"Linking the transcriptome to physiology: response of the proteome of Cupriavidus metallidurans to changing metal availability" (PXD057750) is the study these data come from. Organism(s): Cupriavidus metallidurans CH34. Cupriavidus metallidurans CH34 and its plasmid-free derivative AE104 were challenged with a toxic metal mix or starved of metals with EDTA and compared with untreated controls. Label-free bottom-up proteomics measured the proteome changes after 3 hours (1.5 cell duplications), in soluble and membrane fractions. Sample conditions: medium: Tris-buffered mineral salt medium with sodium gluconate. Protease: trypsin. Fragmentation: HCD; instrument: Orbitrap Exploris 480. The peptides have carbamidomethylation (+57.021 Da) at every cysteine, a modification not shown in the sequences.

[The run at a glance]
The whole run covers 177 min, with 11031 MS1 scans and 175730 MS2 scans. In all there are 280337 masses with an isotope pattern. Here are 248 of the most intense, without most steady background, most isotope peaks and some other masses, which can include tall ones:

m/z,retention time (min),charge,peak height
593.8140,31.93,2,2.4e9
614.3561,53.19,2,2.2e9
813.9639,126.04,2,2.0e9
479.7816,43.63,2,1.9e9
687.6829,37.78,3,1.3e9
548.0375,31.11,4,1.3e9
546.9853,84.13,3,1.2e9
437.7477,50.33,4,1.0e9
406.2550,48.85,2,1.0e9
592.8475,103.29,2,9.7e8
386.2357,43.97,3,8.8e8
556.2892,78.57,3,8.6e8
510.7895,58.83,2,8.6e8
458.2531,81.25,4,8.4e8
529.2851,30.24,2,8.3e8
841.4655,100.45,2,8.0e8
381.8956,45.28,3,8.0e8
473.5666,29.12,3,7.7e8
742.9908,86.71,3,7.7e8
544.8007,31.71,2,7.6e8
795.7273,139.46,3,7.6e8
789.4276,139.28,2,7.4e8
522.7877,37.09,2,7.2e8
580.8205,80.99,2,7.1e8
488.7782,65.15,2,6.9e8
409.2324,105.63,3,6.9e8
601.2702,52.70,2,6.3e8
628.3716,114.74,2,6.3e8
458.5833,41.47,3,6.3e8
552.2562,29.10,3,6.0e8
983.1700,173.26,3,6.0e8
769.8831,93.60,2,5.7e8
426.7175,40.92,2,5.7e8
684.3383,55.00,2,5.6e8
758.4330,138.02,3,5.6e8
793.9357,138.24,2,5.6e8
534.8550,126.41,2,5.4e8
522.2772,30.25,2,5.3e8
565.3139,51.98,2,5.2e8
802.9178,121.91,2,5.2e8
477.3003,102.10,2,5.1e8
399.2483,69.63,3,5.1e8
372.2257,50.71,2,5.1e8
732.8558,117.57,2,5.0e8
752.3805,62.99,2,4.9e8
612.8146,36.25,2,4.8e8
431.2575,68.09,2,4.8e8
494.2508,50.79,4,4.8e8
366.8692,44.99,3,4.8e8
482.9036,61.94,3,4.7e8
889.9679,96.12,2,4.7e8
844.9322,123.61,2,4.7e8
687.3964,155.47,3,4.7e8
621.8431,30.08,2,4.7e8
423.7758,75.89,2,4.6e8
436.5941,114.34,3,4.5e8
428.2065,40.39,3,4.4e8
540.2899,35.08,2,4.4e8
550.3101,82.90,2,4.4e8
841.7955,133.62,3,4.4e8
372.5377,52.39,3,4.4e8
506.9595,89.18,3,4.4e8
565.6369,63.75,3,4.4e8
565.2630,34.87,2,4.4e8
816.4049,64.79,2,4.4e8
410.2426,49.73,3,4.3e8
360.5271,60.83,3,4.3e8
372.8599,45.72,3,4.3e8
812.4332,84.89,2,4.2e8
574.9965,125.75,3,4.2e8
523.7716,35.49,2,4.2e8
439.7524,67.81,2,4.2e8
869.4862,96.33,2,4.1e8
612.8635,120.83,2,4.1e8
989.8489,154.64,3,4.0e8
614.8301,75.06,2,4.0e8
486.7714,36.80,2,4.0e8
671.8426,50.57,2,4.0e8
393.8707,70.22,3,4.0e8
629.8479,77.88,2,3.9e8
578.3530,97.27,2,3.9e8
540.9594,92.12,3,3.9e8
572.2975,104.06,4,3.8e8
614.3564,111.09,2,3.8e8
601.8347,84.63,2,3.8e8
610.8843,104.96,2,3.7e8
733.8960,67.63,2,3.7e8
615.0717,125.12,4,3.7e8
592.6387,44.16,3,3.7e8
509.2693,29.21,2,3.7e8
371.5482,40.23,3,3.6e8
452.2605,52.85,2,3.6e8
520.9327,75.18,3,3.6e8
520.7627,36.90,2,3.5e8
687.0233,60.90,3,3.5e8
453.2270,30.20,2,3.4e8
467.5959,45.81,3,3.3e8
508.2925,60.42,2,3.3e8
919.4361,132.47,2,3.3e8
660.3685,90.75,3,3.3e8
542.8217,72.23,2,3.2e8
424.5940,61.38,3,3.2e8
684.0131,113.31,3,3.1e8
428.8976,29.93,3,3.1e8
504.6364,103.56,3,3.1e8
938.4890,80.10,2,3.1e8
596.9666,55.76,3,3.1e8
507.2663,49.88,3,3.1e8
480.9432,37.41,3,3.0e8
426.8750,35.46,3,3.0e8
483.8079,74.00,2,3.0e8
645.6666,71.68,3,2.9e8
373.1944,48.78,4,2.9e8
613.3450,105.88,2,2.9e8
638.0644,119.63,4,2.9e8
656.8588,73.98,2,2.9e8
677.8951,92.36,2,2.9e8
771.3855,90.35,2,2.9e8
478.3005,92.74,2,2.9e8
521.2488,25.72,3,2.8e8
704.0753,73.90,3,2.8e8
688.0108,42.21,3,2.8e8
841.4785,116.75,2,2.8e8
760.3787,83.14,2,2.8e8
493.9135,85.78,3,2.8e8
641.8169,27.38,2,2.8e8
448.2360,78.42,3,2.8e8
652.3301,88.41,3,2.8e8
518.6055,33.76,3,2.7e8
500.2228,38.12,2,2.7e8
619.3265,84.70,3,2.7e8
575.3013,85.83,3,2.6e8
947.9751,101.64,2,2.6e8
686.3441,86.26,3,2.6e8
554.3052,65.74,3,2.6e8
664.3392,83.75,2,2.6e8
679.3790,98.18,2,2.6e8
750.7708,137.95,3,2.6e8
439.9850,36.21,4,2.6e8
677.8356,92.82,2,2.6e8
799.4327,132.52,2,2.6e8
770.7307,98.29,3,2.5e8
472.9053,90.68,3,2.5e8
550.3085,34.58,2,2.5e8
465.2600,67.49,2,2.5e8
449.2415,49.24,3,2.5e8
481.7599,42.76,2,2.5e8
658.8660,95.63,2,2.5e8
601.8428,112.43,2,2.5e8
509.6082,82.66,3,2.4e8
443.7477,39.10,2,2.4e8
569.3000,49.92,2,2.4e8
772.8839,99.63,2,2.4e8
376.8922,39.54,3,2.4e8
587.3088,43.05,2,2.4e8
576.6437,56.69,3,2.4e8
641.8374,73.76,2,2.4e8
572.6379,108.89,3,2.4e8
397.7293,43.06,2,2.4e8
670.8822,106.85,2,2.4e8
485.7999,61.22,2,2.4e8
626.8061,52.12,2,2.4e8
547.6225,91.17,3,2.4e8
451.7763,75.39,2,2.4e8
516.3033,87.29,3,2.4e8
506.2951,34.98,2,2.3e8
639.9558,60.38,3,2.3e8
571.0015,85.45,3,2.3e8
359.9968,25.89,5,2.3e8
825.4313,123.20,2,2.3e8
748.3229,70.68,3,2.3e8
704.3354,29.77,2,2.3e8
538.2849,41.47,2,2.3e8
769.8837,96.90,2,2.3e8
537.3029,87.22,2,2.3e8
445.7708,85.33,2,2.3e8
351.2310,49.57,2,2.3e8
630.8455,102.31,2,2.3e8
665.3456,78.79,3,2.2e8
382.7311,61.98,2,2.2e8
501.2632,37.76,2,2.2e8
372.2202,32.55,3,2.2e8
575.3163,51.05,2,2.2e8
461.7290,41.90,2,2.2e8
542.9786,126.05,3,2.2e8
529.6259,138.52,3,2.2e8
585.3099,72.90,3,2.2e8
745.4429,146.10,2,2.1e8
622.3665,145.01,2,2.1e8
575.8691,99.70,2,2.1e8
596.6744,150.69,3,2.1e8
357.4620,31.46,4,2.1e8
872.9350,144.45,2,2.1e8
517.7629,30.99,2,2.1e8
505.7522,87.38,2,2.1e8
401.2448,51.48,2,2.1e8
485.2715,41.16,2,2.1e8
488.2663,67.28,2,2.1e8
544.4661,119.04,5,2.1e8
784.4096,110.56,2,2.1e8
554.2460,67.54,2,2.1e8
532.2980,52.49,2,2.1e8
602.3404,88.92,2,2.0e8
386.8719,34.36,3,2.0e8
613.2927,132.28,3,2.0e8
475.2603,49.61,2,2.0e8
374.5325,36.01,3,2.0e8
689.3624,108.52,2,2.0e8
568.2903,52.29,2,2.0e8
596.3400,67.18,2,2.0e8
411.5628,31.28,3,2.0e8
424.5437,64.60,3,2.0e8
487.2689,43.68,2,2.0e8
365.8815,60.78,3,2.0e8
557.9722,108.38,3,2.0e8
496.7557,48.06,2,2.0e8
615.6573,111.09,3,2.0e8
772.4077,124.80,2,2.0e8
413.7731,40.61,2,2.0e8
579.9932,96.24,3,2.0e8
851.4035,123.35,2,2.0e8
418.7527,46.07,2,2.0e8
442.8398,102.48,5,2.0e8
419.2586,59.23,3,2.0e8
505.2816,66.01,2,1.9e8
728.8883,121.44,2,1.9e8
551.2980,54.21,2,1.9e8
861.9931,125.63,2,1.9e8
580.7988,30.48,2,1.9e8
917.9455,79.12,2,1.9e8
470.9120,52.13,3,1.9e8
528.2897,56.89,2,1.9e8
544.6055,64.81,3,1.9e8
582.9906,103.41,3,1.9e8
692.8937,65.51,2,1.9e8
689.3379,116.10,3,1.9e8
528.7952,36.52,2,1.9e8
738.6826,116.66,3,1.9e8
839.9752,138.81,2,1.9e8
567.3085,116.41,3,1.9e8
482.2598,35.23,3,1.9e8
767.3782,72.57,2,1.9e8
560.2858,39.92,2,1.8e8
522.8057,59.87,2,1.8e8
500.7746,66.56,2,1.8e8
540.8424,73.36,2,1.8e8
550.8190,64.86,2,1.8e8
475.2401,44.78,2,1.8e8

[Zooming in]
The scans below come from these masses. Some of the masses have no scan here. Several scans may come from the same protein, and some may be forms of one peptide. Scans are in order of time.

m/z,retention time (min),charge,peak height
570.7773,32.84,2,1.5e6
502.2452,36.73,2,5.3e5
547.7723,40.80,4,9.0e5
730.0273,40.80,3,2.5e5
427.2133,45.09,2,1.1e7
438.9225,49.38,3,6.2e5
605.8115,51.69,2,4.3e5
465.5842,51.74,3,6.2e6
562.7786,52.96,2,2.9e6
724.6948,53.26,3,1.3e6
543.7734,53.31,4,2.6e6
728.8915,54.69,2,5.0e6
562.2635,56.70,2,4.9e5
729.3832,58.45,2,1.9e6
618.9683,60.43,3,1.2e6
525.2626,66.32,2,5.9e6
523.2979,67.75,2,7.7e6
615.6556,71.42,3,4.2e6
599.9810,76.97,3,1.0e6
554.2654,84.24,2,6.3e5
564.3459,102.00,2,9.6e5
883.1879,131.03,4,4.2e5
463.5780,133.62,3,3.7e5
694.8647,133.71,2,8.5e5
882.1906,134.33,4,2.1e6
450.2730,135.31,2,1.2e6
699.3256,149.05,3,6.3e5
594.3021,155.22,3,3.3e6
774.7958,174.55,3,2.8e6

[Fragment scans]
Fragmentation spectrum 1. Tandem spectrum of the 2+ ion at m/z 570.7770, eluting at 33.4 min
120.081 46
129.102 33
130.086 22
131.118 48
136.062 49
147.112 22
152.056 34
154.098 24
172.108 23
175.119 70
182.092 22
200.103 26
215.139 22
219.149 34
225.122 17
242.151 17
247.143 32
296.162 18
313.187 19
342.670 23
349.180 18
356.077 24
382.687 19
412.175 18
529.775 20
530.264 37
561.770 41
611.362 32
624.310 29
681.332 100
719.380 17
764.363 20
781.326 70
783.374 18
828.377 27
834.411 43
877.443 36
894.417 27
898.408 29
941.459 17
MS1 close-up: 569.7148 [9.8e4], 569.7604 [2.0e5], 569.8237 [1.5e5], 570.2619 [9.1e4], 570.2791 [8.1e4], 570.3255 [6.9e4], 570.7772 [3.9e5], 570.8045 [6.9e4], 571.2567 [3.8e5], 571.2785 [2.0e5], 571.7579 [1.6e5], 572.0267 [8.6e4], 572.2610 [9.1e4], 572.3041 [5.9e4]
Shortlist:
- QALM(+15.99)GGFASSR, secure
Peak assignments: 175.12 y1, 349.18 y3, 624.31 y6, 681.33 y7, 941.46 y9, 200.10 b2, 313.19 b3, 182.09 b2-H2O, 296.16 b3-NH3, 172.11 a2, 561.77 p-H2O^2, 120.08 imm(F)

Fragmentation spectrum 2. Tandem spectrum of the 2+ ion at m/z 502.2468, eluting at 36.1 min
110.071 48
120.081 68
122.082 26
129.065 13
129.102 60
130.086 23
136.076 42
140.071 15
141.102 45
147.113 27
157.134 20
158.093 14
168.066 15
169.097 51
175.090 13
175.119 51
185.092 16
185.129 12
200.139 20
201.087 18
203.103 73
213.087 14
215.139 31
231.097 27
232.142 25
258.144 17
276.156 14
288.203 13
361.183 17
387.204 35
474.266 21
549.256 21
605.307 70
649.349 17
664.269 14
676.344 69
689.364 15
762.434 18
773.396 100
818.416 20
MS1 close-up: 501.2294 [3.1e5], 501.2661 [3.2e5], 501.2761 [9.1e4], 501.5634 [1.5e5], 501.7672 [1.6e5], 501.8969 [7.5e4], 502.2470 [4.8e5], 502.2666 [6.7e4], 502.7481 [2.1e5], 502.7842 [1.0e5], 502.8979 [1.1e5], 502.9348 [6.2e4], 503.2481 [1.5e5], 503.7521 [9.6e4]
Shortlist:
- TEPAMLEGR, secure
Peak assignments: 175.12 y1, 232.14 y2, 361.18 y3, 474.27 y4, 605.31 y5, 676.34 y6, 773.40 y7, 387.20 y7^2, 231.10 b2, 158.09 y1-NH3, 213.09 b2-H2O, 203.10 a2, 141.10 internal-PA-CO, 169.10 internal-PA

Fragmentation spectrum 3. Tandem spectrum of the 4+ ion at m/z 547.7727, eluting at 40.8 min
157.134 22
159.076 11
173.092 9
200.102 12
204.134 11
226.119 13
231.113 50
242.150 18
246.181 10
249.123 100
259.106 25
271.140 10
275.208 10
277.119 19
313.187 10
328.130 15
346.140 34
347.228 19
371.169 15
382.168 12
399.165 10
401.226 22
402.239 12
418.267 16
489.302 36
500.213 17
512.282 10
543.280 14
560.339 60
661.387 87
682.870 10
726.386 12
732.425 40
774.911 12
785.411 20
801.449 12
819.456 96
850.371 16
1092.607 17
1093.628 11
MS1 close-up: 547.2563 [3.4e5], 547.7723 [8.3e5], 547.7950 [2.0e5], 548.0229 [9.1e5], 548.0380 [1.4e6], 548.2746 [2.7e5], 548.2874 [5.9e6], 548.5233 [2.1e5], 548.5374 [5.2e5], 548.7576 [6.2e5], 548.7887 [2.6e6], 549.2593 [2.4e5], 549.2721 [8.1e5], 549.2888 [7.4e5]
Shortlist:
- AIEHM(+15.99)SSFAIGDKPTNAPTKG, probable
Peak assignments: 204.13 y2, 402.24 y4, 785.41 y8, 543.28 y11^2, 226.12 b4^2, 157.13 a2
Likely also present: EFSATAAATVK, charge 2, m/z 548.29; its peaks: 246.18 y2, 277.12 b2, 347.23 y3, 418.27 y4, 489.30 y5, 560.34 y6, 661.39 y7, 732.43 y8, 819.46 y9

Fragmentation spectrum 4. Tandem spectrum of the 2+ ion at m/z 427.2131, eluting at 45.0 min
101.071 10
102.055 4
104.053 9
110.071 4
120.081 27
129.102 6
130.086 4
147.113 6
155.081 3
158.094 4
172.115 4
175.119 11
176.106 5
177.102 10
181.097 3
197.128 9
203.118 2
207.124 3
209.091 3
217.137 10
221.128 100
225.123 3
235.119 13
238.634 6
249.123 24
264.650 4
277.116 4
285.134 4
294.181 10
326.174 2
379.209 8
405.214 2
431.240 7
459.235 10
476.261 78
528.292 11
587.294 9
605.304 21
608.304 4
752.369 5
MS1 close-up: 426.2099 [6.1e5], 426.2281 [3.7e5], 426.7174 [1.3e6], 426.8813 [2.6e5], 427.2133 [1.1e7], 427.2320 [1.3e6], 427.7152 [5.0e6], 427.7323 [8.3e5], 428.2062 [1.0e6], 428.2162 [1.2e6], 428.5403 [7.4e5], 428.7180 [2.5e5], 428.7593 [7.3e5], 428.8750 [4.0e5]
Shortlist:
- TFEPGFR, secure
Peak assignments: 175.12 y1, 379.21 y3, 476.26 y4, 238.63 y4^2, 605.30 y5, 752.37 y6, 249.12 b2, 158.09 y1-NH3, 459.24 y4-NH3, 587.29 y5-H2O, 221.13 a2, 155.08 internal-PG, 277.12 internal-FE, 102.06 imm(E), 120.08 imm(F)

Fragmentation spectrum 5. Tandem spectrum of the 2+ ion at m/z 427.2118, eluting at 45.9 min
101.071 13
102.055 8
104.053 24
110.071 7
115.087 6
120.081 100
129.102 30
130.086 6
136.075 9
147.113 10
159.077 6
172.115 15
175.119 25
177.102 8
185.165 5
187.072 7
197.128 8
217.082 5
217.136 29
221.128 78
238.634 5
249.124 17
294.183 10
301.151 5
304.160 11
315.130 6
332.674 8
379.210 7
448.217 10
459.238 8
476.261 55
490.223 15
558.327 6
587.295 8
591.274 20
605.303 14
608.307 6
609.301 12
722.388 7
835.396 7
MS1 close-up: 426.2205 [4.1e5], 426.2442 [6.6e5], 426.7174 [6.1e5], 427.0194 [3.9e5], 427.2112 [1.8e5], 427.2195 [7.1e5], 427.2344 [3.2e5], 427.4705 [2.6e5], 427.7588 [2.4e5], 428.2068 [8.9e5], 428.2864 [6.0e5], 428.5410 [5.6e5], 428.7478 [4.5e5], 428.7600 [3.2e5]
The same precursor as scan 4. Shared peaks include that scan's b2, y1, y3, y4, y4^2 and y5.
Shortlist:
- TFEPGFR, probable
Peak assignments: 175.12 y1, 379.21 y3, 476.26 y4, 238.63 y4^2, 605.30 y5, 249.12 b2, 459.24 y4-NH3, 587.30 y5-H2O, 221.13 a2, 102.06 imm(E), 120.08 imm(F)
Likely also present: FGKDPFTGEER, charge 3, m/z 428.21; its peaks: 304.16 y2, 448.22 b4, 490.22 y4, 591.27 y5, 835.40 y7

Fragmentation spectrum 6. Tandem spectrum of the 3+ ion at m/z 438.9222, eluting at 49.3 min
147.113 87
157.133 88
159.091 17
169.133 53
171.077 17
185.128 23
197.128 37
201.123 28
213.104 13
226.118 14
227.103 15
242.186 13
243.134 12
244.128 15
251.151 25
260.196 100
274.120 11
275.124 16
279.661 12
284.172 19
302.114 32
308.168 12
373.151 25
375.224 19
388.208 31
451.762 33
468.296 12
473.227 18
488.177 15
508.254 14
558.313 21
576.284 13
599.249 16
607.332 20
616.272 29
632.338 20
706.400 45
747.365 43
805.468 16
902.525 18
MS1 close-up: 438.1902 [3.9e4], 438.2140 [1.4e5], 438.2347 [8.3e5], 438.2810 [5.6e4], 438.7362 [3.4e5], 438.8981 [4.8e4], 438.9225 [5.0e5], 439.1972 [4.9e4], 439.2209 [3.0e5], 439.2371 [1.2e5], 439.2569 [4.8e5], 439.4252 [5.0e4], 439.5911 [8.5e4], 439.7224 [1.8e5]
Shortlist:
- ALEVPVVVSHHK, secure
Peak assignments: 147.11 y1, 284.17 y2, 607.33 y5, 706.40 y6, 805.47 y7, 902.53 y8, 451.76 y8^2, 185.13 b2, 157.13 a2

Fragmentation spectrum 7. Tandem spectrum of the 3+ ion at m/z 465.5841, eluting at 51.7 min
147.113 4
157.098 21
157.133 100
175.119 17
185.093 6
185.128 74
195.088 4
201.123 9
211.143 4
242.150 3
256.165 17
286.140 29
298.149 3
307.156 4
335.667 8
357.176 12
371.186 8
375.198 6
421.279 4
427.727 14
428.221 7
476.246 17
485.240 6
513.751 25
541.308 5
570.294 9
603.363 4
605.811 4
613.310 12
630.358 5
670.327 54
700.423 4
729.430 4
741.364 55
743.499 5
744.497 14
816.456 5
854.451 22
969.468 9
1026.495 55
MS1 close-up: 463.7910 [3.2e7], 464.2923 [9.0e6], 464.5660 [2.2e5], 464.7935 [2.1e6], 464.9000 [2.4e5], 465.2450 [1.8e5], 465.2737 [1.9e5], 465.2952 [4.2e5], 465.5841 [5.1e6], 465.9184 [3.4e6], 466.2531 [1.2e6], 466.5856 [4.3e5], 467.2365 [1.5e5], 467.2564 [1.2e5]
Shortlist:
- IAAIGDLAGHTAER, secure
Peak assignments: 175.12 y1, 375.20 y3, 476.25 y4, 613.31 y5, 307.16 y5^2, 670.33 y6, 335.67 y6^2, 741.36 y7, 371.19 y7^2, 854.45 y8, 427.73 y8^2, 969.47 y9, 485.24 y9^2, 1026.50 y10, 513.75 y10^2, 570.29 y11^2, 605.81 y12^2, 185.13 b2, 256.17 b3, 298.15 y5-H2O^2, 157.13 a2, 195.09 internal-GH, 242.15 internal-AIG, 286.14 internal-IGD, 357.18 internal-AIGD

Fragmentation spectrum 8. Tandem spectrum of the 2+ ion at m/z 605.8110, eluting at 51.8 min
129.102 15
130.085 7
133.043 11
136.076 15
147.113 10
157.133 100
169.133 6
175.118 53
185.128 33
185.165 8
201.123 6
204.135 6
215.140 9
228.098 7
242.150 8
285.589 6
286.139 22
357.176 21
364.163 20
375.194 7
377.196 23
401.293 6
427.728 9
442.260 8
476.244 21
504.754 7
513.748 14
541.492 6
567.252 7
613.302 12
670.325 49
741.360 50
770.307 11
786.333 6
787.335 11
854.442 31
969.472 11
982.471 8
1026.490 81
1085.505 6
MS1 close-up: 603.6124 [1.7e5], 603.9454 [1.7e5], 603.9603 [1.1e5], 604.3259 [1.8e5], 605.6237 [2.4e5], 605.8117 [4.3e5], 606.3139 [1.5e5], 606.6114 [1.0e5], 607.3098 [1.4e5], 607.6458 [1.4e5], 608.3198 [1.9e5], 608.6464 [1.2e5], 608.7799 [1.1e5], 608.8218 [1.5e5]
Relative to scan 7, this peptide measures about 184.12 Da lighter. The peaks in common include scan 7's y5, y6, y7, y8, y8^2, y9, y10 and y10^2.
Shortlist:
- AIGDLAGHTAER, secure
Peak assignments: 175.12 y1, 375.19 y3, 476.24 y4, 613.30 y5, 670.33 y6, 741.36 y7, 854.44 y8, 427.73 y8^2, 969.47 y9, 1026.49 y10, 513.75 y10^2, 185.13 b2, 242.15 b3, 357.18 b4, 157.13 a2, 286.14 internal-IGD

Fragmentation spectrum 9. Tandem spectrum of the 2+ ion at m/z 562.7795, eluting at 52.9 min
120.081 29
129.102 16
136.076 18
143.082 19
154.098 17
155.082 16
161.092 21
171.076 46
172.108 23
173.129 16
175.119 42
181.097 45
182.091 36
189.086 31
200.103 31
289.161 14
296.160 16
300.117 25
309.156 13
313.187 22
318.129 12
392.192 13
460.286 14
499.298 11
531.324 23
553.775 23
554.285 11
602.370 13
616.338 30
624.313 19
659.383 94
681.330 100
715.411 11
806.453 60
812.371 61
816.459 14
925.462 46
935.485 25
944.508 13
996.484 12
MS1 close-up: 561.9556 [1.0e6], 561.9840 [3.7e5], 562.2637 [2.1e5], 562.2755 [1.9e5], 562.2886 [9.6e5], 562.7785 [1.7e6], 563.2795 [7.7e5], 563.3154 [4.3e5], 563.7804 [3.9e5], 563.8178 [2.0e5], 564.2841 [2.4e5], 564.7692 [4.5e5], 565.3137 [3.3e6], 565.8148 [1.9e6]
Relative to scan 1, this peptide measures about 16.00 Da lighter. Shared peaks include scan 1's b2, b3, y1, y6 and y7. Shifted by that mass: scan 1's y9 to 925.46.
Shortlist:
- QALMGGFASSR, secure
Peak assignments: 175.12 y1, 624.31 y6, 681.33 y7, 812.37 y8, 925.46 y9, 996.48 y10, 200.10 b2, 313.19 b3, 182.09 b2-H2O, 296.16 b3-NH3, 172.11 a2, 553.78 p-H2O^2, 120.08 imm(F)

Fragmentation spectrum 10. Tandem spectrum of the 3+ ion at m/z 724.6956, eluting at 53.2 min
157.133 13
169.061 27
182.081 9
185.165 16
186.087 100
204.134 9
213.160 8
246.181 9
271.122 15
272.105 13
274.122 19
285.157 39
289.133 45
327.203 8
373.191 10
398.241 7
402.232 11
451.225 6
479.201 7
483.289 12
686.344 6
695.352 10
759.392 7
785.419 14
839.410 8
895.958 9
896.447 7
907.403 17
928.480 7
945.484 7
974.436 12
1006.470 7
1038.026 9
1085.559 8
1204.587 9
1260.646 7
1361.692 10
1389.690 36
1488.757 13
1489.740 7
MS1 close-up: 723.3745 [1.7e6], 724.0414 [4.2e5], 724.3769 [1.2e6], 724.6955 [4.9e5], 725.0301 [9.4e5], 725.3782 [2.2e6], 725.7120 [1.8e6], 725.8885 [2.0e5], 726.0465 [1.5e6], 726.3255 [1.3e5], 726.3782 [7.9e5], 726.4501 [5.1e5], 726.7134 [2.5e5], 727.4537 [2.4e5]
Relative to scan 3, this peptide measures about 16.00 Da lighter. Recurring here: that scan's y2, y4 and y8.
Shortlist:
- AIEHMSSFAIGDKPTNAPTKG, probable
Peak assignments: 204.13 y2, 402.23 y4, 785.42 y8, 1085.56 y11, 451.23 b4, 974.44 b9, 285.16 y6-H2O^2, 157.13 a2

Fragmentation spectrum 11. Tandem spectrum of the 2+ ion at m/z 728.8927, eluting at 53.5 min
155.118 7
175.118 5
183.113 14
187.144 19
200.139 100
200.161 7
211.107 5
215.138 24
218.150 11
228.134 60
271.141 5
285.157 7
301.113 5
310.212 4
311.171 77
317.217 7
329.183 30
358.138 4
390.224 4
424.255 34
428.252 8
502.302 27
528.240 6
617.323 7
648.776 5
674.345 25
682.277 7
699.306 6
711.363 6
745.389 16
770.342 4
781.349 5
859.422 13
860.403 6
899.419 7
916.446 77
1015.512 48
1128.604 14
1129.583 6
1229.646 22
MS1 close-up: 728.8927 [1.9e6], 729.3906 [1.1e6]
Shortlist:
- NITLVGNAGDGQVAK, secure
Peak assignments: 218.15 y2, 317.22 y3, 502.30 y5, 617.32 y6, 674.35 y7, 745.39 y8, 859.42 y9, 916.45 y10, 1015.51 y11, 1128.60 y12, 1229.65 y13, 228.13 b2, 329.18 b3, 428.25 y4-NH3, 899.42 y10-NH3, 211.11 b2-NH3, 311.17 b3-H2O, 424.26 b4-H2O, 200.14 a2, 187.14 internal-IT-CO, 215.14 internal-IT, 271.14 internal-VGN, 285.16 internal-GQV, 301.11 internal-DGQ

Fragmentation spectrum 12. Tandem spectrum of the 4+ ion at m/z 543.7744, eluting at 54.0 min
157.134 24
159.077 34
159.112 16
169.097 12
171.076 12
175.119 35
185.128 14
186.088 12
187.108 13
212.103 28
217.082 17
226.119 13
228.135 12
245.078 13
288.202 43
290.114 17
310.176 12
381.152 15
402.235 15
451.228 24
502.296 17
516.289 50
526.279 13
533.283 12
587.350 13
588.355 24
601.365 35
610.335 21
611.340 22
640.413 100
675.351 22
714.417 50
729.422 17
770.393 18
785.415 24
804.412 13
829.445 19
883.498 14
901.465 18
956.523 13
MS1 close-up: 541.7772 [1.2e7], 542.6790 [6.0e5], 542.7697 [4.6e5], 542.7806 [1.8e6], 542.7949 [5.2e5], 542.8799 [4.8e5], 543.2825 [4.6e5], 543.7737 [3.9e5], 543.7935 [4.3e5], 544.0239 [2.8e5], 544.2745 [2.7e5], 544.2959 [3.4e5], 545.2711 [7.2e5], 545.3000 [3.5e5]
Same neutral mass as scan 10, in a different charge state. Shared peaks include scan 10's b4, y4 and y8.
Shortlist:
- AIEHMSSFAIGDKPTNAPTKG, uncertain
Peak assignments: 402.24 y4, 785.42 y8, 185.13 b2, 451.23 b4, 226.12 b4^2, 187.11 y2-NH3, 228.14 y5-H2O^2, 157.13 a2

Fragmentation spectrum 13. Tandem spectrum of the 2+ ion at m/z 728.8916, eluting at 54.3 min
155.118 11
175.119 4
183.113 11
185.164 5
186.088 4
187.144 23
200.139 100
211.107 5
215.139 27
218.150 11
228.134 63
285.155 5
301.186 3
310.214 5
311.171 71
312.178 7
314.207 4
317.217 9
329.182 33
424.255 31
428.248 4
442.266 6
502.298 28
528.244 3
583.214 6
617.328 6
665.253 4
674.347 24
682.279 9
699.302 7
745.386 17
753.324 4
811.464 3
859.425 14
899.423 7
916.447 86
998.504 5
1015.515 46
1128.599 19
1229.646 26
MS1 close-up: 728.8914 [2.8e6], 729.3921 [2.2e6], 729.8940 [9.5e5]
The same precursor as scan 11. Recurring here: scan 11's y6, y7, y8, y9, y10, y11, y12 and y13.
Shortlist:
- NITLVGNAGDGQVAK, secure
Peak assignments: 218.15 y2, 317.22 y3, 502.30 y5, 617.33 y6, 674.35 y7, 745.39 y8, 859.43 y9, 916.45 y10, 1015.52 y11, 1128.60 y12, 1229.65 y13, 228.13 b2, 329.18 b3, 442.27 b4, 428.25 y4-NH3, 899.42 y10-NH3, 211.11 b2-NH3, 311.17 b3-H2O, 424.26 b4-H2O, 200.14 a2, 301.19 a3, 186.09 internal-NA, 187.14 internal-IT-CO, 215.14 internal-IT, 285.16 internal-GQV, 314.21 internal-TLV

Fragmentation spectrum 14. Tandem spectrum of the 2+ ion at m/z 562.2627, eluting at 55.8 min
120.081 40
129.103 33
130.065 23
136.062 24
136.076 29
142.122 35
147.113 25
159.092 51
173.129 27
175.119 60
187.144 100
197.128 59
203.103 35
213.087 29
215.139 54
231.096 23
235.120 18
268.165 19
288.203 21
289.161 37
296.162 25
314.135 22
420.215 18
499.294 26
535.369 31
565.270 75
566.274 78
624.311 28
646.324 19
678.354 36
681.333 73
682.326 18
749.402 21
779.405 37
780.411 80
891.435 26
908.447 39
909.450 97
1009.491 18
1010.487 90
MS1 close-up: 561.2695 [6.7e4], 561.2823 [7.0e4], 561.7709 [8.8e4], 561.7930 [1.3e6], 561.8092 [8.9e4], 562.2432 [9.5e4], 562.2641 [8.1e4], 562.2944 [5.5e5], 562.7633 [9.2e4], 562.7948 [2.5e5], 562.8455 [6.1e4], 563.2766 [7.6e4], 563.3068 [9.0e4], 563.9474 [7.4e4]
Compared with scan 1, this peptide measures about 17.03 Da lighter. The peaks in common include scan 1's y1, y6 and y7. Moved by the same mass: scan 1's b3 to 296.16.
Shortlist:
- (-17.03)-QALM(+15.99)GGFASSR, secure
Peak assignments: 175.12 y1, 624.31 y6, 681.33 y7, 296.16 b3, 268.17 a3, 120.08 imm(F)
Likely also present: ITETIFENR, charge 2, m/z 561.79; its peaks: 215.14 b2, 289.16 y2, 565.27 y4, 678.35 y5, 779.41 y6, 908.45 y7, 1009.49 y8

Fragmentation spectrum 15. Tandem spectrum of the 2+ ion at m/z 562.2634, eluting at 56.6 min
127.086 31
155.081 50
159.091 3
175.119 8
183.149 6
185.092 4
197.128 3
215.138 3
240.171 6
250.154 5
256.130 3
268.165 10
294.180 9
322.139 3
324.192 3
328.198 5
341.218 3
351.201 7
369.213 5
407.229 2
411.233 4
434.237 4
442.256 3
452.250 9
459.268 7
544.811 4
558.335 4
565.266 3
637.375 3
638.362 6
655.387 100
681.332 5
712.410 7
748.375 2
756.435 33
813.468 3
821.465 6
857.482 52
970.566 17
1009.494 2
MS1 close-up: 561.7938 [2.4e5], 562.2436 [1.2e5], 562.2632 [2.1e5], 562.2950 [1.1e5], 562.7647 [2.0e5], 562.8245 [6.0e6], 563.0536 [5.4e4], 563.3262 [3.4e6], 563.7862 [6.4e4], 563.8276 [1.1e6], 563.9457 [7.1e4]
Shortlist:
- (-17.03)-QALM(+15.99)GGFASSR, uncertain
Peak assignments: 175.12 y1, 681.33 y7, 155.08 a2, 268.17 a3
Likely also present: GPLTTPVGGGIR, charge 2, m/z 562.82; its peaks: 369.21 b4, 459.27 y5, 558.34 y6, 655.39 y7, 756.44 y8, 857.48 y9, 970.57 y10

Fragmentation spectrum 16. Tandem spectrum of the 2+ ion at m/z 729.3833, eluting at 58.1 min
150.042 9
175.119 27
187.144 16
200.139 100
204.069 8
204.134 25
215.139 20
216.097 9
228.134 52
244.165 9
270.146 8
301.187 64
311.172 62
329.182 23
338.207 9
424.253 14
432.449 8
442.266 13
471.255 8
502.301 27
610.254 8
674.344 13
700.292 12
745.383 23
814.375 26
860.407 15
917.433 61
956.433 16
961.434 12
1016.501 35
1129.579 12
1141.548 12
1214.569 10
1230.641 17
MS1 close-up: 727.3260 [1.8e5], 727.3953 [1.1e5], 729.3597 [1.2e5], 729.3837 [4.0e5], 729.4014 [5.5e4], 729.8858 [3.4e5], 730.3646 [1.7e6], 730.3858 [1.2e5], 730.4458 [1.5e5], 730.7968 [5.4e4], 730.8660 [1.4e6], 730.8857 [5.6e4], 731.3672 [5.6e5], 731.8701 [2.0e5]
Compared with scan 11, the neutral mass is about 0.98 Da heavier. Shared peaks include that scan's b2, b3, y5, y7 and y8. Shifted by that mass: that scan's y9 to 860.41, y10 to 917.43, y11 to 1016.50, y12 to 1129.58, y13 to 1230.64.
Shortlist:
- NITLVGN(+0.98)AGDGQVAK, secure
Peak assignments: 502.30 y5, 674.34 y7, 745.38 y8, 860.41 y9, 917.43 y10, 1016.50 y11, 1129.58 y12, 1230.64 y13, 228.13 b2, 329.18 b3, 442.27 b4, 1141.55 b12, 311.17 b3-H2O, 424.25 b4-H2O, 200.14 a2, 301.19 a3, 187.14 internal-IT-CO, 215.14 internal-IT

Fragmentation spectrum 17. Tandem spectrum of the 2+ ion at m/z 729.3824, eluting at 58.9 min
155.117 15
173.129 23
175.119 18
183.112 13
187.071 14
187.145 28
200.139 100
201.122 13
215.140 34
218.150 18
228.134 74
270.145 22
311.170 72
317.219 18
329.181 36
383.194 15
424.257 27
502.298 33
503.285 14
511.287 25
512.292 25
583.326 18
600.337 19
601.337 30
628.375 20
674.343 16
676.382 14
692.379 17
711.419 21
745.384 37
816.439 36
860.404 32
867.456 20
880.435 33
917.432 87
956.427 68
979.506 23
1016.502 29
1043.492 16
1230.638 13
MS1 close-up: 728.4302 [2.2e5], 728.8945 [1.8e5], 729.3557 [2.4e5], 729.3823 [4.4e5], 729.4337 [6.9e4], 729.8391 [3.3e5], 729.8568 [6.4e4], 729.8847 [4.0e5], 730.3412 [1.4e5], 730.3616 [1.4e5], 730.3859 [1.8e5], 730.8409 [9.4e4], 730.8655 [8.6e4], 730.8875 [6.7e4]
Same precursor as scan 16. The peaks in common include that scan's b3, y5, y7, y8, y9, y10, y11 and y13.
Shortlist:
- NITLVGN(+0.98)AGDGQVAK, secure
Peak assignments: 218.15 y2, 317.22 y3, 502.30 y5, 674.34 y7, 745.38 y8, 860.40 y9, 917.43 y10, 1016.50 y11, 1230.64 y13, 228.13 b2, 329.18 b3, 201.12 y2-NH3, 311.17 b3-H2O, 424.26 b4-H2O, 200.14 a2, 187.07 internal-N(+0.98)A, 187.15 internal-IT-CO, 215.14 internal-IT

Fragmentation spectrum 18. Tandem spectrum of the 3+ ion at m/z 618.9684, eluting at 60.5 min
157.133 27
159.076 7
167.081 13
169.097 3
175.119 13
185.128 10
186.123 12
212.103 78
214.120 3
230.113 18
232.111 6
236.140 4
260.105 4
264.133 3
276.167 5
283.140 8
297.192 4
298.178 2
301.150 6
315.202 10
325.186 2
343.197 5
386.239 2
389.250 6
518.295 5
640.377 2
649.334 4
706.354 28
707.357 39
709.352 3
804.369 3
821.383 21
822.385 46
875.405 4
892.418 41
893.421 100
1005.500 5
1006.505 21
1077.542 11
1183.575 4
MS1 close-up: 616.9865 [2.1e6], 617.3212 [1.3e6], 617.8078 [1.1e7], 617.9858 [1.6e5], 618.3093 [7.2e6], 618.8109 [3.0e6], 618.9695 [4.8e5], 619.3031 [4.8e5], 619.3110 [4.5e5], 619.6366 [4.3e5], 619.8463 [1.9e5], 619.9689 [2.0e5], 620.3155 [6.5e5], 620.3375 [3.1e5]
Shortlist:
- NVCVAQGGAGWDHSGLVK, outside chance
Peak assignments: 640.38 y6, 1183.58 y12, 821.38 y16^2, 214.12 b2, 186.12 a2

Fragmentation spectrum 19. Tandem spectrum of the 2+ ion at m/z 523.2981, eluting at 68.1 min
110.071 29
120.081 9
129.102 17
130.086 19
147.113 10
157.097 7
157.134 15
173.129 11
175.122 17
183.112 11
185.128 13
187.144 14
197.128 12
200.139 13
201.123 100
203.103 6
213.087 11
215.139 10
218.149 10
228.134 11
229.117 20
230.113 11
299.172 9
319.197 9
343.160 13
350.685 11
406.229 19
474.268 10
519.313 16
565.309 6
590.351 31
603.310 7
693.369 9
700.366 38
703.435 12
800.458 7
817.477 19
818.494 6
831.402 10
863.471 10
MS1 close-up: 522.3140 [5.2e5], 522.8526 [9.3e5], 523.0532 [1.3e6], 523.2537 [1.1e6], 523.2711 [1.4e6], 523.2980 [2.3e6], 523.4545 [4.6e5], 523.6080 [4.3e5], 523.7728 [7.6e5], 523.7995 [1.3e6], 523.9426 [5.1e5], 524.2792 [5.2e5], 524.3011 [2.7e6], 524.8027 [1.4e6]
Shortlist:
- DLNLALSTAK, secure
Peak assignments: 147.11 y1, 218.15 y2, 319.20 y3, 406.23 y4, 519.31 y5, 590.35 y6, 703.44 y7, 817.48 y8, 229.12 b2, 343.16 b3, 129.10 y1-H2O, 130.09 y1-NH3, 200.14 y2-H2O, 201.12 a2, 157.13 internal-LA-CO, 185.13 internal-LA, 228.13 internal-LN, 299.17 internal-NLA

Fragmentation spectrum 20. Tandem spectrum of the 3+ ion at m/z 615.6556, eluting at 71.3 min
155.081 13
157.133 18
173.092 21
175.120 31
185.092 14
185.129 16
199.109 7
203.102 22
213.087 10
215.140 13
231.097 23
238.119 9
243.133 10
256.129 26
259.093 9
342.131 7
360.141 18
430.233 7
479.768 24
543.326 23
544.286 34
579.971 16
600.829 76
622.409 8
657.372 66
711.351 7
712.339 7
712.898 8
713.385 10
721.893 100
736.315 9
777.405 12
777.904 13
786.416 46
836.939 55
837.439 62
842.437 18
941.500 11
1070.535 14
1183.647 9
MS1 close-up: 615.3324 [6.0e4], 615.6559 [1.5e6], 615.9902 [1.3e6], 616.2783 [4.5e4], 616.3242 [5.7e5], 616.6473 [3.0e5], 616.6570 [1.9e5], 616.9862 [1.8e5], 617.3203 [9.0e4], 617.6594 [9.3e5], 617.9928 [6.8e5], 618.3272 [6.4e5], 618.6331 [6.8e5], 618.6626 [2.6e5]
Shortlist:
- ATTEEIIEVCRPLSAR, secure
Peak assignments: 175.12 y1, 543.33 y5, 430.23 y7^2, 479.77 y8^2, 544.29 y9^2, 600.83 y10^2, 657.37 y11^2, 721.89 y12^2, 786.42 y13^2, 836.94 y14^2, 173.09 b2, 842.44 y7-NH3, 941.50 y8-NH3, 1070.54 y9-NH3, 713.39 y12-NH3^2, 777.41 y13-H2O^2, 777.90 y13-NH3^2, 155.08 b2-H2O, 256.13 b3-H2O, 185.09 internal-TT-H2O, 203.10 internal-TT, 213.09 internal-TE-H2O, 215.14 internal-EI-CO, 231.10 internal-TE, 243.13 internal-EI, 259.09 internal-EE, 342.13 internal-TEE-H2O, 360.14 internal-TEE, 837.44 y14^2 13C

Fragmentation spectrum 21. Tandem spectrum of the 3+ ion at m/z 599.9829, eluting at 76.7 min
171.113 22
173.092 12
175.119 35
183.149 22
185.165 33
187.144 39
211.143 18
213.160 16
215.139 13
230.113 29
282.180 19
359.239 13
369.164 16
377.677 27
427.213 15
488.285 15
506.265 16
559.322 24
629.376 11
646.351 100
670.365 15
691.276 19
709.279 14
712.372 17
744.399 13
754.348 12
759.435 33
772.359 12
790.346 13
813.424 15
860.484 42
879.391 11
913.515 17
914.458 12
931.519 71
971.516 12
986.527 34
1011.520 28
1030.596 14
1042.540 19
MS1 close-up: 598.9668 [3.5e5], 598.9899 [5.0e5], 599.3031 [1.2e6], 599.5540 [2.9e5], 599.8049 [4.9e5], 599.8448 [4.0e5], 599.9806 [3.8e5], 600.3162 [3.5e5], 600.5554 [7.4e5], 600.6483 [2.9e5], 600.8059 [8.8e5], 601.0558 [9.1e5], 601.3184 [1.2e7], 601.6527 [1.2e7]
Shortlist:
- ATPSSVNVAAMVGHSTLR, probable
Peak assignments: 175.12 y1, 670.37 y6, 971.52 y9, 1042.54 y10, 813.42 y16^2, 173.09 b2, 712.37 y14-H2O^2
Likely also present: IVELDAAQLAR, charge 2, m/z 599.84; its peaks: 213.16 b2, 359.24 y3, 629.38 y6, 744.40 y7, 986.53 y9

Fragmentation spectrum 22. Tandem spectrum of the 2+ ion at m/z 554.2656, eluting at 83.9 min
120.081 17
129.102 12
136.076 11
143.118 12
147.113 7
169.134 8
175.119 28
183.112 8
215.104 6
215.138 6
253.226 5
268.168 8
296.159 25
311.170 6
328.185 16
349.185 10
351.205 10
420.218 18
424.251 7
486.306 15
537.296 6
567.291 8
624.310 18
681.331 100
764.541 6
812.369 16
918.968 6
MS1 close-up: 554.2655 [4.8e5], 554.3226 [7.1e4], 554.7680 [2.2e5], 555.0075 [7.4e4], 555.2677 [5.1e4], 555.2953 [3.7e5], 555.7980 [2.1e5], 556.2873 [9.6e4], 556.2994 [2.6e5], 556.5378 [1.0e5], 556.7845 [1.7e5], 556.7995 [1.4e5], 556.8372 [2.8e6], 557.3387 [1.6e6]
Against scan 14, the neutral mass is about 15.99 Da lighter. Shared peaks include that scan's b3, y1, y6 and y7.
Shortlist:
- (-17.03)-QALMGGFASSR, secure
Peak assignments: 175.12 y1, 349.19 y3, 420.22 y4, 567.29 y5, 624.31 y6, 681.33 y7, 812.37 y8, 296.16 b3, 268.17 a3, 120.08 imm(F)

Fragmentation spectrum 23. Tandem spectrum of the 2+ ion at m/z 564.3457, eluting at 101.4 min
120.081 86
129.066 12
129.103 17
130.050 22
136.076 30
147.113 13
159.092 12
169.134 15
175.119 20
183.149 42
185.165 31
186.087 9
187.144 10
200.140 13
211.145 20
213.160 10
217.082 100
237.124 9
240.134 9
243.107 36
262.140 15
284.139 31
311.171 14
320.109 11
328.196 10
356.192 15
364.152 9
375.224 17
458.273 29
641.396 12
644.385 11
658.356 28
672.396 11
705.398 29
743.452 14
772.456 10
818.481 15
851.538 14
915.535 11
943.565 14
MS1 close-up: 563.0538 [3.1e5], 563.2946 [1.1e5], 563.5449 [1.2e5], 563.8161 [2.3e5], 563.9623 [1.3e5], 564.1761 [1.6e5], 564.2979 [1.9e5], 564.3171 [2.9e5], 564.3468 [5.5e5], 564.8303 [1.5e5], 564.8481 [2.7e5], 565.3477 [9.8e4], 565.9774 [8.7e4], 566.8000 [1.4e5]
Shortlist:
- VLPLLQLM(+15.99)GK, probable
Peak assignments: 147.11 y1, 705.40 y6, 818.48 y7, 915.54 y8, 458.27 y8^2, 213.16 b2, 129.10 y1-H2O, 641.40 y6-CH4SO, 851.54 y8-CH4SO, 185.17 a2

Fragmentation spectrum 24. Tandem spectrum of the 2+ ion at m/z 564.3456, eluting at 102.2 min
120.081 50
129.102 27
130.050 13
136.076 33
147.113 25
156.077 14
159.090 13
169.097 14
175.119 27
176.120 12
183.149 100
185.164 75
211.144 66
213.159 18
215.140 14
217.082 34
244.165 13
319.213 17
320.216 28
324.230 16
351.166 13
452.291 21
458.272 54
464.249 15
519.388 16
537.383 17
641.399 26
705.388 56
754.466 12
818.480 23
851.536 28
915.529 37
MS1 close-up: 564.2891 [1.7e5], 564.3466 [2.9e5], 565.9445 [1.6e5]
Same precursor as scan 23. Recurring here: that scan's b2, y1, y6, y7, y8 and y8^2.
Shortlist:
- VLPLLQLM(+15.99)GK, secure
Peak assignments: 147.11 y1, 351.17 y3, 464.25 y4, 705.39 y6, 818.48 y7, 915.53 y8, 458.27 y8^2, 213.16 b2, 129.10 y1-H2O, 641.40 y6-CH4SO, 851.54 y8-CH4SO, 185.16 a2, 324.23 internal-LPL

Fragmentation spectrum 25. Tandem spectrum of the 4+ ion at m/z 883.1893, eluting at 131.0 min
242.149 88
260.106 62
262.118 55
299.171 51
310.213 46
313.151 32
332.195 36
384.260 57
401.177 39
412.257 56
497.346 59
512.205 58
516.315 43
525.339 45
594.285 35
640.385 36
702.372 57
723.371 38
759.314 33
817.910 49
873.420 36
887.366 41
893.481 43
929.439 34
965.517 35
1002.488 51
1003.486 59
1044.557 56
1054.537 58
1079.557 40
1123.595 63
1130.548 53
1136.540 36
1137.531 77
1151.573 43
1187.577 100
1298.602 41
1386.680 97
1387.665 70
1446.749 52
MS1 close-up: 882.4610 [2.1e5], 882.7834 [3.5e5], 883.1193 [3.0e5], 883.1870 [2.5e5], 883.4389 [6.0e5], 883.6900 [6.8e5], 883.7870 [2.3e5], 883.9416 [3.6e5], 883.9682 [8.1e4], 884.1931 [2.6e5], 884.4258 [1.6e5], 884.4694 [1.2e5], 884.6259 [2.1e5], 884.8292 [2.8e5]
Shortlist:
- ALGLGLPNTASCQQLFNVCVAQGGAGW(+3.99)DHSGLVK, outside chance
Peak assignments: 640.39 y6, 1002.49 y9, 1130.55 y11, 1187.58 y12, 594.29 y12^2, 1386.68 y14, 1003.49 y19^2, 242.15 b3, 412.26 b5, 525.34 b6, 1298.60 y13-NH3, 384.26 a5, 497.35 a6, 299.17 internal-VAQ, 313.15 internal-PNT

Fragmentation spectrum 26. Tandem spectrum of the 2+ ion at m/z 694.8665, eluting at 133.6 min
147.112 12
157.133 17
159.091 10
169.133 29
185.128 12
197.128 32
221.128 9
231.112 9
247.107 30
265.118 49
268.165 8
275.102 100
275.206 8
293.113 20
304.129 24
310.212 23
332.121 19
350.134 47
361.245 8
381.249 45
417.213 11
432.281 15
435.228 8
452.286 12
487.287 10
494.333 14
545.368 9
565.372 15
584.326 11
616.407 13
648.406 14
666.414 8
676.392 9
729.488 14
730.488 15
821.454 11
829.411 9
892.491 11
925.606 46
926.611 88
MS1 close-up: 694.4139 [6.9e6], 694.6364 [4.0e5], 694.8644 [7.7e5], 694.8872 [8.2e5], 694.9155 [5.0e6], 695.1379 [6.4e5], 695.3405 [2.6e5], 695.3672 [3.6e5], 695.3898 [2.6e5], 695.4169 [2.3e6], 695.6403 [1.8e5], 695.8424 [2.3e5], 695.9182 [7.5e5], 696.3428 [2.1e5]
Shortlist:
- FTTFAAYLDALR, uncertain
Peak assignments: 821.45 y7, 892.49 y8, 231.11 b2-H2O, 221.13 a2
Likely also present: EYGIPVIAIATLK, charge 2, m/z 694.41; its peaks: 147.11 y1, 293.11 b2, 350.13 b3, 361.25 y3, 432.28 y4, 545.37 y5, 616.41 y6, 729.49 y7, 925.61 y9

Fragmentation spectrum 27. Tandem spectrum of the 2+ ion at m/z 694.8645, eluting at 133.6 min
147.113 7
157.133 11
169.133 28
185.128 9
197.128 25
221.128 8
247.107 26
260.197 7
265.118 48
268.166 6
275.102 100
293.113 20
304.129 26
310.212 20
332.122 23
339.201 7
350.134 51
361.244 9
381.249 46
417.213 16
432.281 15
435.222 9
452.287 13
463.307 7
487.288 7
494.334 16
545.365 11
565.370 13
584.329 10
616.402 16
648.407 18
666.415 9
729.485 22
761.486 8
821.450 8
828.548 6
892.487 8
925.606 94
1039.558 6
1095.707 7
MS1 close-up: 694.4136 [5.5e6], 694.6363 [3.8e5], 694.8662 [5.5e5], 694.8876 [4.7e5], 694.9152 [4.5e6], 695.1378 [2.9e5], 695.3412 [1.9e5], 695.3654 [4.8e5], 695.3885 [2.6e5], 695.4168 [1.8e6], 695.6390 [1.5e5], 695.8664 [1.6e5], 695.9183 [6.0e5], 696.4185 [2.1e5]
Shortlist:
- FTTFAAYLDALR, probable
Peak assignments: 821.45 y7, 892.49 y8, 1039.56 y9, 221.13 a2
Likely also present: EYGIPVIAIATLK, charge 2, m/z 694.41; its peaks: 147.11 y1, 260.20 y2, 293.11 b2, 350.13 b3, 361.24 y3, 432.28 y4, 545.37 y5, 616.40 y6, 729.49 y7, 925.61 y9, 1095.71 y11

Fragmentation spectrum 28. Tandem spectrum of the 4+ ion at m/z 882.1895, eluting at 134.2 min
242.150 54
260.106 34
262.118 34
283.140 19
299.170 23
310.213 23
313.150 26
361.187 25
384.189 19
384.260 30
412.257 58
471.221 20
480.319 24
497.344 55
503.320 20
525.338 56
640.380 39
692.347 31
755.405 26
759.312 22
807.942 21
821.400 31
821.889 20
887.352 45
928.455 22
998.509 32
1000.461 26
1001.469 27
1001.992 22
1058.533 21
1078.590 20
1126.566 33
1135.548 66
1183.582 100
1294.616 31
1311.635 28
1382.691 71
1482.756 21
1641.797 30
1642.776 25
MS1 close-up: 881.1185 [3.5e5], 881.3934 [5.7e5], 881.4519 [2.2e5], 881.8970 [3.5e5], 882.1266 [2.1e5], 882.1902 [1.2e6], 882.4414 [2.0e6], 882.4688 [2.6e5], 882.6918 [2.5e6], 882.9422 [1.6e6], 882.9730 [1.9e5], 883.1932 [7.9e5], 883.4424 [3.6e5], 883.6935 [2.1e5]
Shortlist:
- ALGLGLPNTASCQQLFNVCVAQGGAGWDHSGLVK, probable
Peak assignments: 503.32 y5, 640.38 y6, 755.41 y7, 998.51 y9, 1126.57 y11, 1183.58 y12, 1311.64 y13, 1382.69 y14, 1641.80 y16, 821.40 y16^2, 1001.47 y19^2, 1642.78 y31^2, 242.15 b3, 412.26 b5, 525.34 b6, 1294.62 y13-NH3, 384.26 a5, 497.34 a6, 260.11 internal-VC, 262.12 internal-FN, 299.17 internal-VAQ, 313.15 internal-PNT, 361.19 internal-FNV, 384.19 internal-PNTA, 471.22 internal-PNTAS

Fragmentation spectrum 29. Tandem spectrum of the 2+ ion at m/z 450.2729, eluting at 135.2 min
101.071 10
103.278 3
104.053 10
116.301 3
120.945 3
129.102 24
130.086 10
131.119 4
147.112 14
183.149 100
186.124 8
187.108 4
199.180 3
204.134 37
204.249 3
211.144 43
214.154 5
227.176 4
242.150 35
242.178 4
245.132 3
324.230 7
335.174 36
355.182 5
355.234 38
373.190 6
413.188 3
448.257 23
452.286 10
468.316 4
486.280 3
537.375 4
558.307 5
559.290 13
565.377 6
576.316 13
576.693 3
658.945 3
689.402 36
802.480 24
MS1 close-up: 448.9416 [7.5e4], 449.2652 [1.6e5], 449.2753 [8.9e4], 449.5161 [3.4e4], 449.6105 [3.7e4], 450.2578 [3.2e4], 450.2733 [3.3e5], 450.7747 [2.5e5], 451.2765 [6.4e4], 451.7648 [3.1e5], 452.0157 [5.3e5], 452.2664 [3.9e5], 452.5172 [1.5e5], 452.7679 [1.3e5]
Shortlist:
- PLLQLMGK, secure
Peak assignments: 147.11 y1, 204.13 y2, 335.17 y3, 448.26 y4, 576.32 y5, 689.40 y6, 802.48 y7, 211.14 b2, 324.23 b3, 452.29 b4, 565.38 b5, 129.10 y1-H2O, 130.09 y1-NH3, 186.12 y2-H2O, 187.11 y2-NH3, 559.29 y5-NH3, 183.15 a2, 537.38 a5, 199.18 internal-LL-CO, 214.15 internal-LQ-CO, 227.18 internal-LL, 242.15 internal-LQ, 245.13 internal-LM, 355.23 internal-LLQ, 373.19 internal-QLM, 468.32 internal-LLQL, 101.07 imm(Q), 104.05 imm(M)

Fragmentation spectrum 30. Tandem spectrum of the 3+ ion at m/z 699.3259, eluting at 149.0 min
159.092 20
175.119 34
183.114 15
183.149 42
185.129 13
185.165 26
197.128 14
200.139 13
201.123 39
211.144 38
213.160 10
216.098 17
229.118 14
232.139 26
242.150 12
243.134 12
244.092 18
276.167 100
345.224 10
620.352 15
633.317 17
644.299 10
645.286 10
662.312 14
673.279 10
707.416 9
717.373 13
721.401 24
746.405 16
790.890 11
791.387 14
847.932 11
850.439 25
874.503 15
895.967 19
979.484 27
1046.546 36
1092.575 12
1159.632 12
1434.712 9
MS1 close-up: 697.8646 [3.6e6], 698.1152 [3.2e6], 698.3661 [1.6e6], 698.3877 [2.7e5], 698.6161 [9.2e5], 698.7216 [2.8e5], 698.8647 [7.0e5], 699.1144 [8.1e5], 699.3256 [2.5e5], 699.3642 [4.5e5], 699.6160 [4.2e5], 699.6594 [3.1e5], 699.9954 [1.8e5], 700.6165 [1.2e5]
Shortlist:
- NESDQVMEALEETFQIGR, secure
Peak assignments: 175.12 y1, 232.14 y2, 345.22 y3, 620.35 y5, 721.40 y6, 850.44 y7, 979.48 y8, 1092.58 y9, 244.09 b2, 673.28 b6, 216.10 a2, 645.29 a6
Likely also present: INTGFELQVPLFCNIGDKIEIDTR, charge 4, m/z 698.86; its peaks: 276.17 y2, 633.32 y5, 662.31 b6, 746.41 y6, 874.50 y7, 1046.55 y9, 1159.63 y10

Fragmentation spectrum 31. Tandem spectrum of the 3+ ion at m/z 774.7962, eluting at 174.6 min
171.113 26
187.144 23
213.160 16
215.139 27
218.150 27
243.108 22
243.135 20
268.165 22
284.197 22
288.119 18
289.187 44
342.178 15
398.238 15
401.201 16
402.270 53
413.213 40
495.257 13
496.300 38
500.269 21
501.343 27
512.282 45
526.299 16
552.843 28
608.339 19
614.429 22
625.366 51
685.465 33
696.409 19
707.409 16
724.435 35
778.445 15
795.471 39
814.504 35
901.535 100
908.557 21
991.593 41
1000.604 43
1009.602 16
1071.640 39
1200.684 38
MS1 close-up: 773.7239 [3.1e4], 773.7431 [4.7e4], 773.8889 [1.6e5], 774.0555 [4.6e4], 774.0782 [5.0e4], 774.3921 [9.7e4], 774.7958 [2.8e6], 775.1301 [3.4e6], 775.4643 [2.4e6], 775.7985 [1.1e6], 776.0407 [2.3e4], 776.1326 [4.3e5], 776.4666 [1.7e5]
Shortlist:
- VANQVIVALTIEAVSEALVLAAK, secure
Peak assignments: 218.15 y2, 289.19 y3, 402.27 y4, 501.34 y5, 614.43 y6, 685.47 y7, 814.50 y8, 901.54 y9, 1000.60 y10, 1071.64 y11, 1200.68 y12, 171.11 b2, 413.21 b4, 512.28 b5, 625.37 b6, 724.44 b7, 795.47 b8, 908.56 b9, 1009.60 b10, 495.26 b5-NH3, 608.34 b6-NH3, 707.41 b7-NH3, 778.45 b8-NH3, 991.59 b10-H2O, 187.14 internal-LT-CO, 213.16 internal-VI, 215.14 internal-LT, 243.11 internal-NQ, 243.14 internal-IE, 284.20 internal-IVA, 288.12 internal-SEA, 342.18 internal-NQV, 401.20 internal-SEAL

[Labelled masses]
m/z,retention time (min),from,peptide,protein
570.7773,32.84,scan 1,QALM(+15.99)GGFASSR,garR
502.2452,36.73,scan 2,TEPAMLEGR,N-acyl-D-amino-acid deacylase (Q1LD24)
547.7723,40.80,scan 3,AIEHM(+15.99)SSFAIGDKPTNAPTKG,garR
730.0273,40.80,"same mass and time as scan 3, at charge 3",AIEHM(+15.99)SSFAIGDKPTNAPTKG,garR
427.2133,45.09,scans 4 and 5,TFEPGFR,garR
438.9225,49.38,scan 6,ALEVPVVVSHHK,N-acyl-D-amino-acid deacylase (Q1LD24)
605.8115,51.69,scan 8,AIGDLAGHTAER,N-acyl-D-amino-acid deacylase (Q1LD24)
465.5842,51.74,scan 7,IAAIGDLAGHTAER,N-acyl-D-amino-acid deacylase (Q1LD24)
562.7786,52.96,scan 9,QALMGGFASSR,garR
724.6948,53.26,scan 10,AIEHMSSFAIGDKPTNAPTKG,garR
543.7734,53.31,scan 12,AIEHMSSFAIGDKPTNAPTKG (uncertain),"garR, if the peptide is right"
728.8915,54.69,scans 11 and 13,NITLVGNAGDGQVAK,garR
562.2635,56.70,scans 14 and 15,(-17.03)-QALM(+15.99)GGFASSR,garR
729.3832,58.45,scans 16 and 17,NITLVGN(+0.98)AGDGQVAK,garR
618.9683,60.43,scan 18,NVCVAQGGAGWDHSGLVK (only a guess),"garR, if the peptide is right"
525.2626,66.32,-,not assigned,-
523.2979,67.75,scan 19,DLNLALSTAK,garR
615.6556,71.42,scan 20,ATTEEIIEVCRPLSAR,N-acyl-D-amino-acid deacylase (Q1LD24)
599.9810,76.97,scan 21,ATPSSVNVAAMVGHSTLR,N-acyl-D-amino-acid deacylase (Q1LD24)
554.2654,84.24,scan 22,(-17.03)-QALMGGFASSR,garR
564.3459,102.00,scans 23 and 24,VLPLLQLM(+15.99)GK,garR
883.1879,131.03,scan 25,ALGLGLPNTASCQQLFNVCVAQGGAGW(+3.99)DHSGLVK (only a guess),"garR, if the peptide is right"
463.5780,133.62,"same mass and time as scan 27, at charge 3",FTTFAAYLDALR,N-acyl-D-amino-acid deacylase (Q1LD24)
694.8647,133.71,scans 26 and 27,FTTFAAYLDALR,N-acyl-D-amino-acid deacylase (Q1LD24)
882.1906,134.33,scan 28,ALGLGLPNTASCQQLFNVCVAQGGAGWDHSGLVK,garR
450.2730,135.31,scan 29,PLLQLMGK,garR
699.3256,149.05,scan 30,NESDQVMEALEETFQIGR,N-acyl-D-amino-acid deacylase (Q1LD24)
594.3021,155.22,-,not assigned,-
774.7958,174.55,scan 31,VANQVIVALTIEAVSEALVLAAK,garR

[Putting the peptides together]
- Scans 1, 3, 4, 5, 9, 10, 11, 13, 14, 16, 17, 19, 22, 23, 24, 28, 29 and 31: 9 peptides of Tartronate semialdehyde reductase (garR, Q1LMW1). These scans cover residues 146-193, 203-213, 226-232 and 239-303 of its 303 residues. Scans 12, 15, 18 and 25 may belong here too.
- Scans 2, 6, 7, 8, 20, 21, 27 and 30: 8 peptides of N-acyl-D-amino-acid deacylase (Rmet_5093, Q1LD24). These scans cover residues 46-59, 133-162, 208-223, 233-262 and 304-312 of its 494 residues. Scan 26 may belong here too.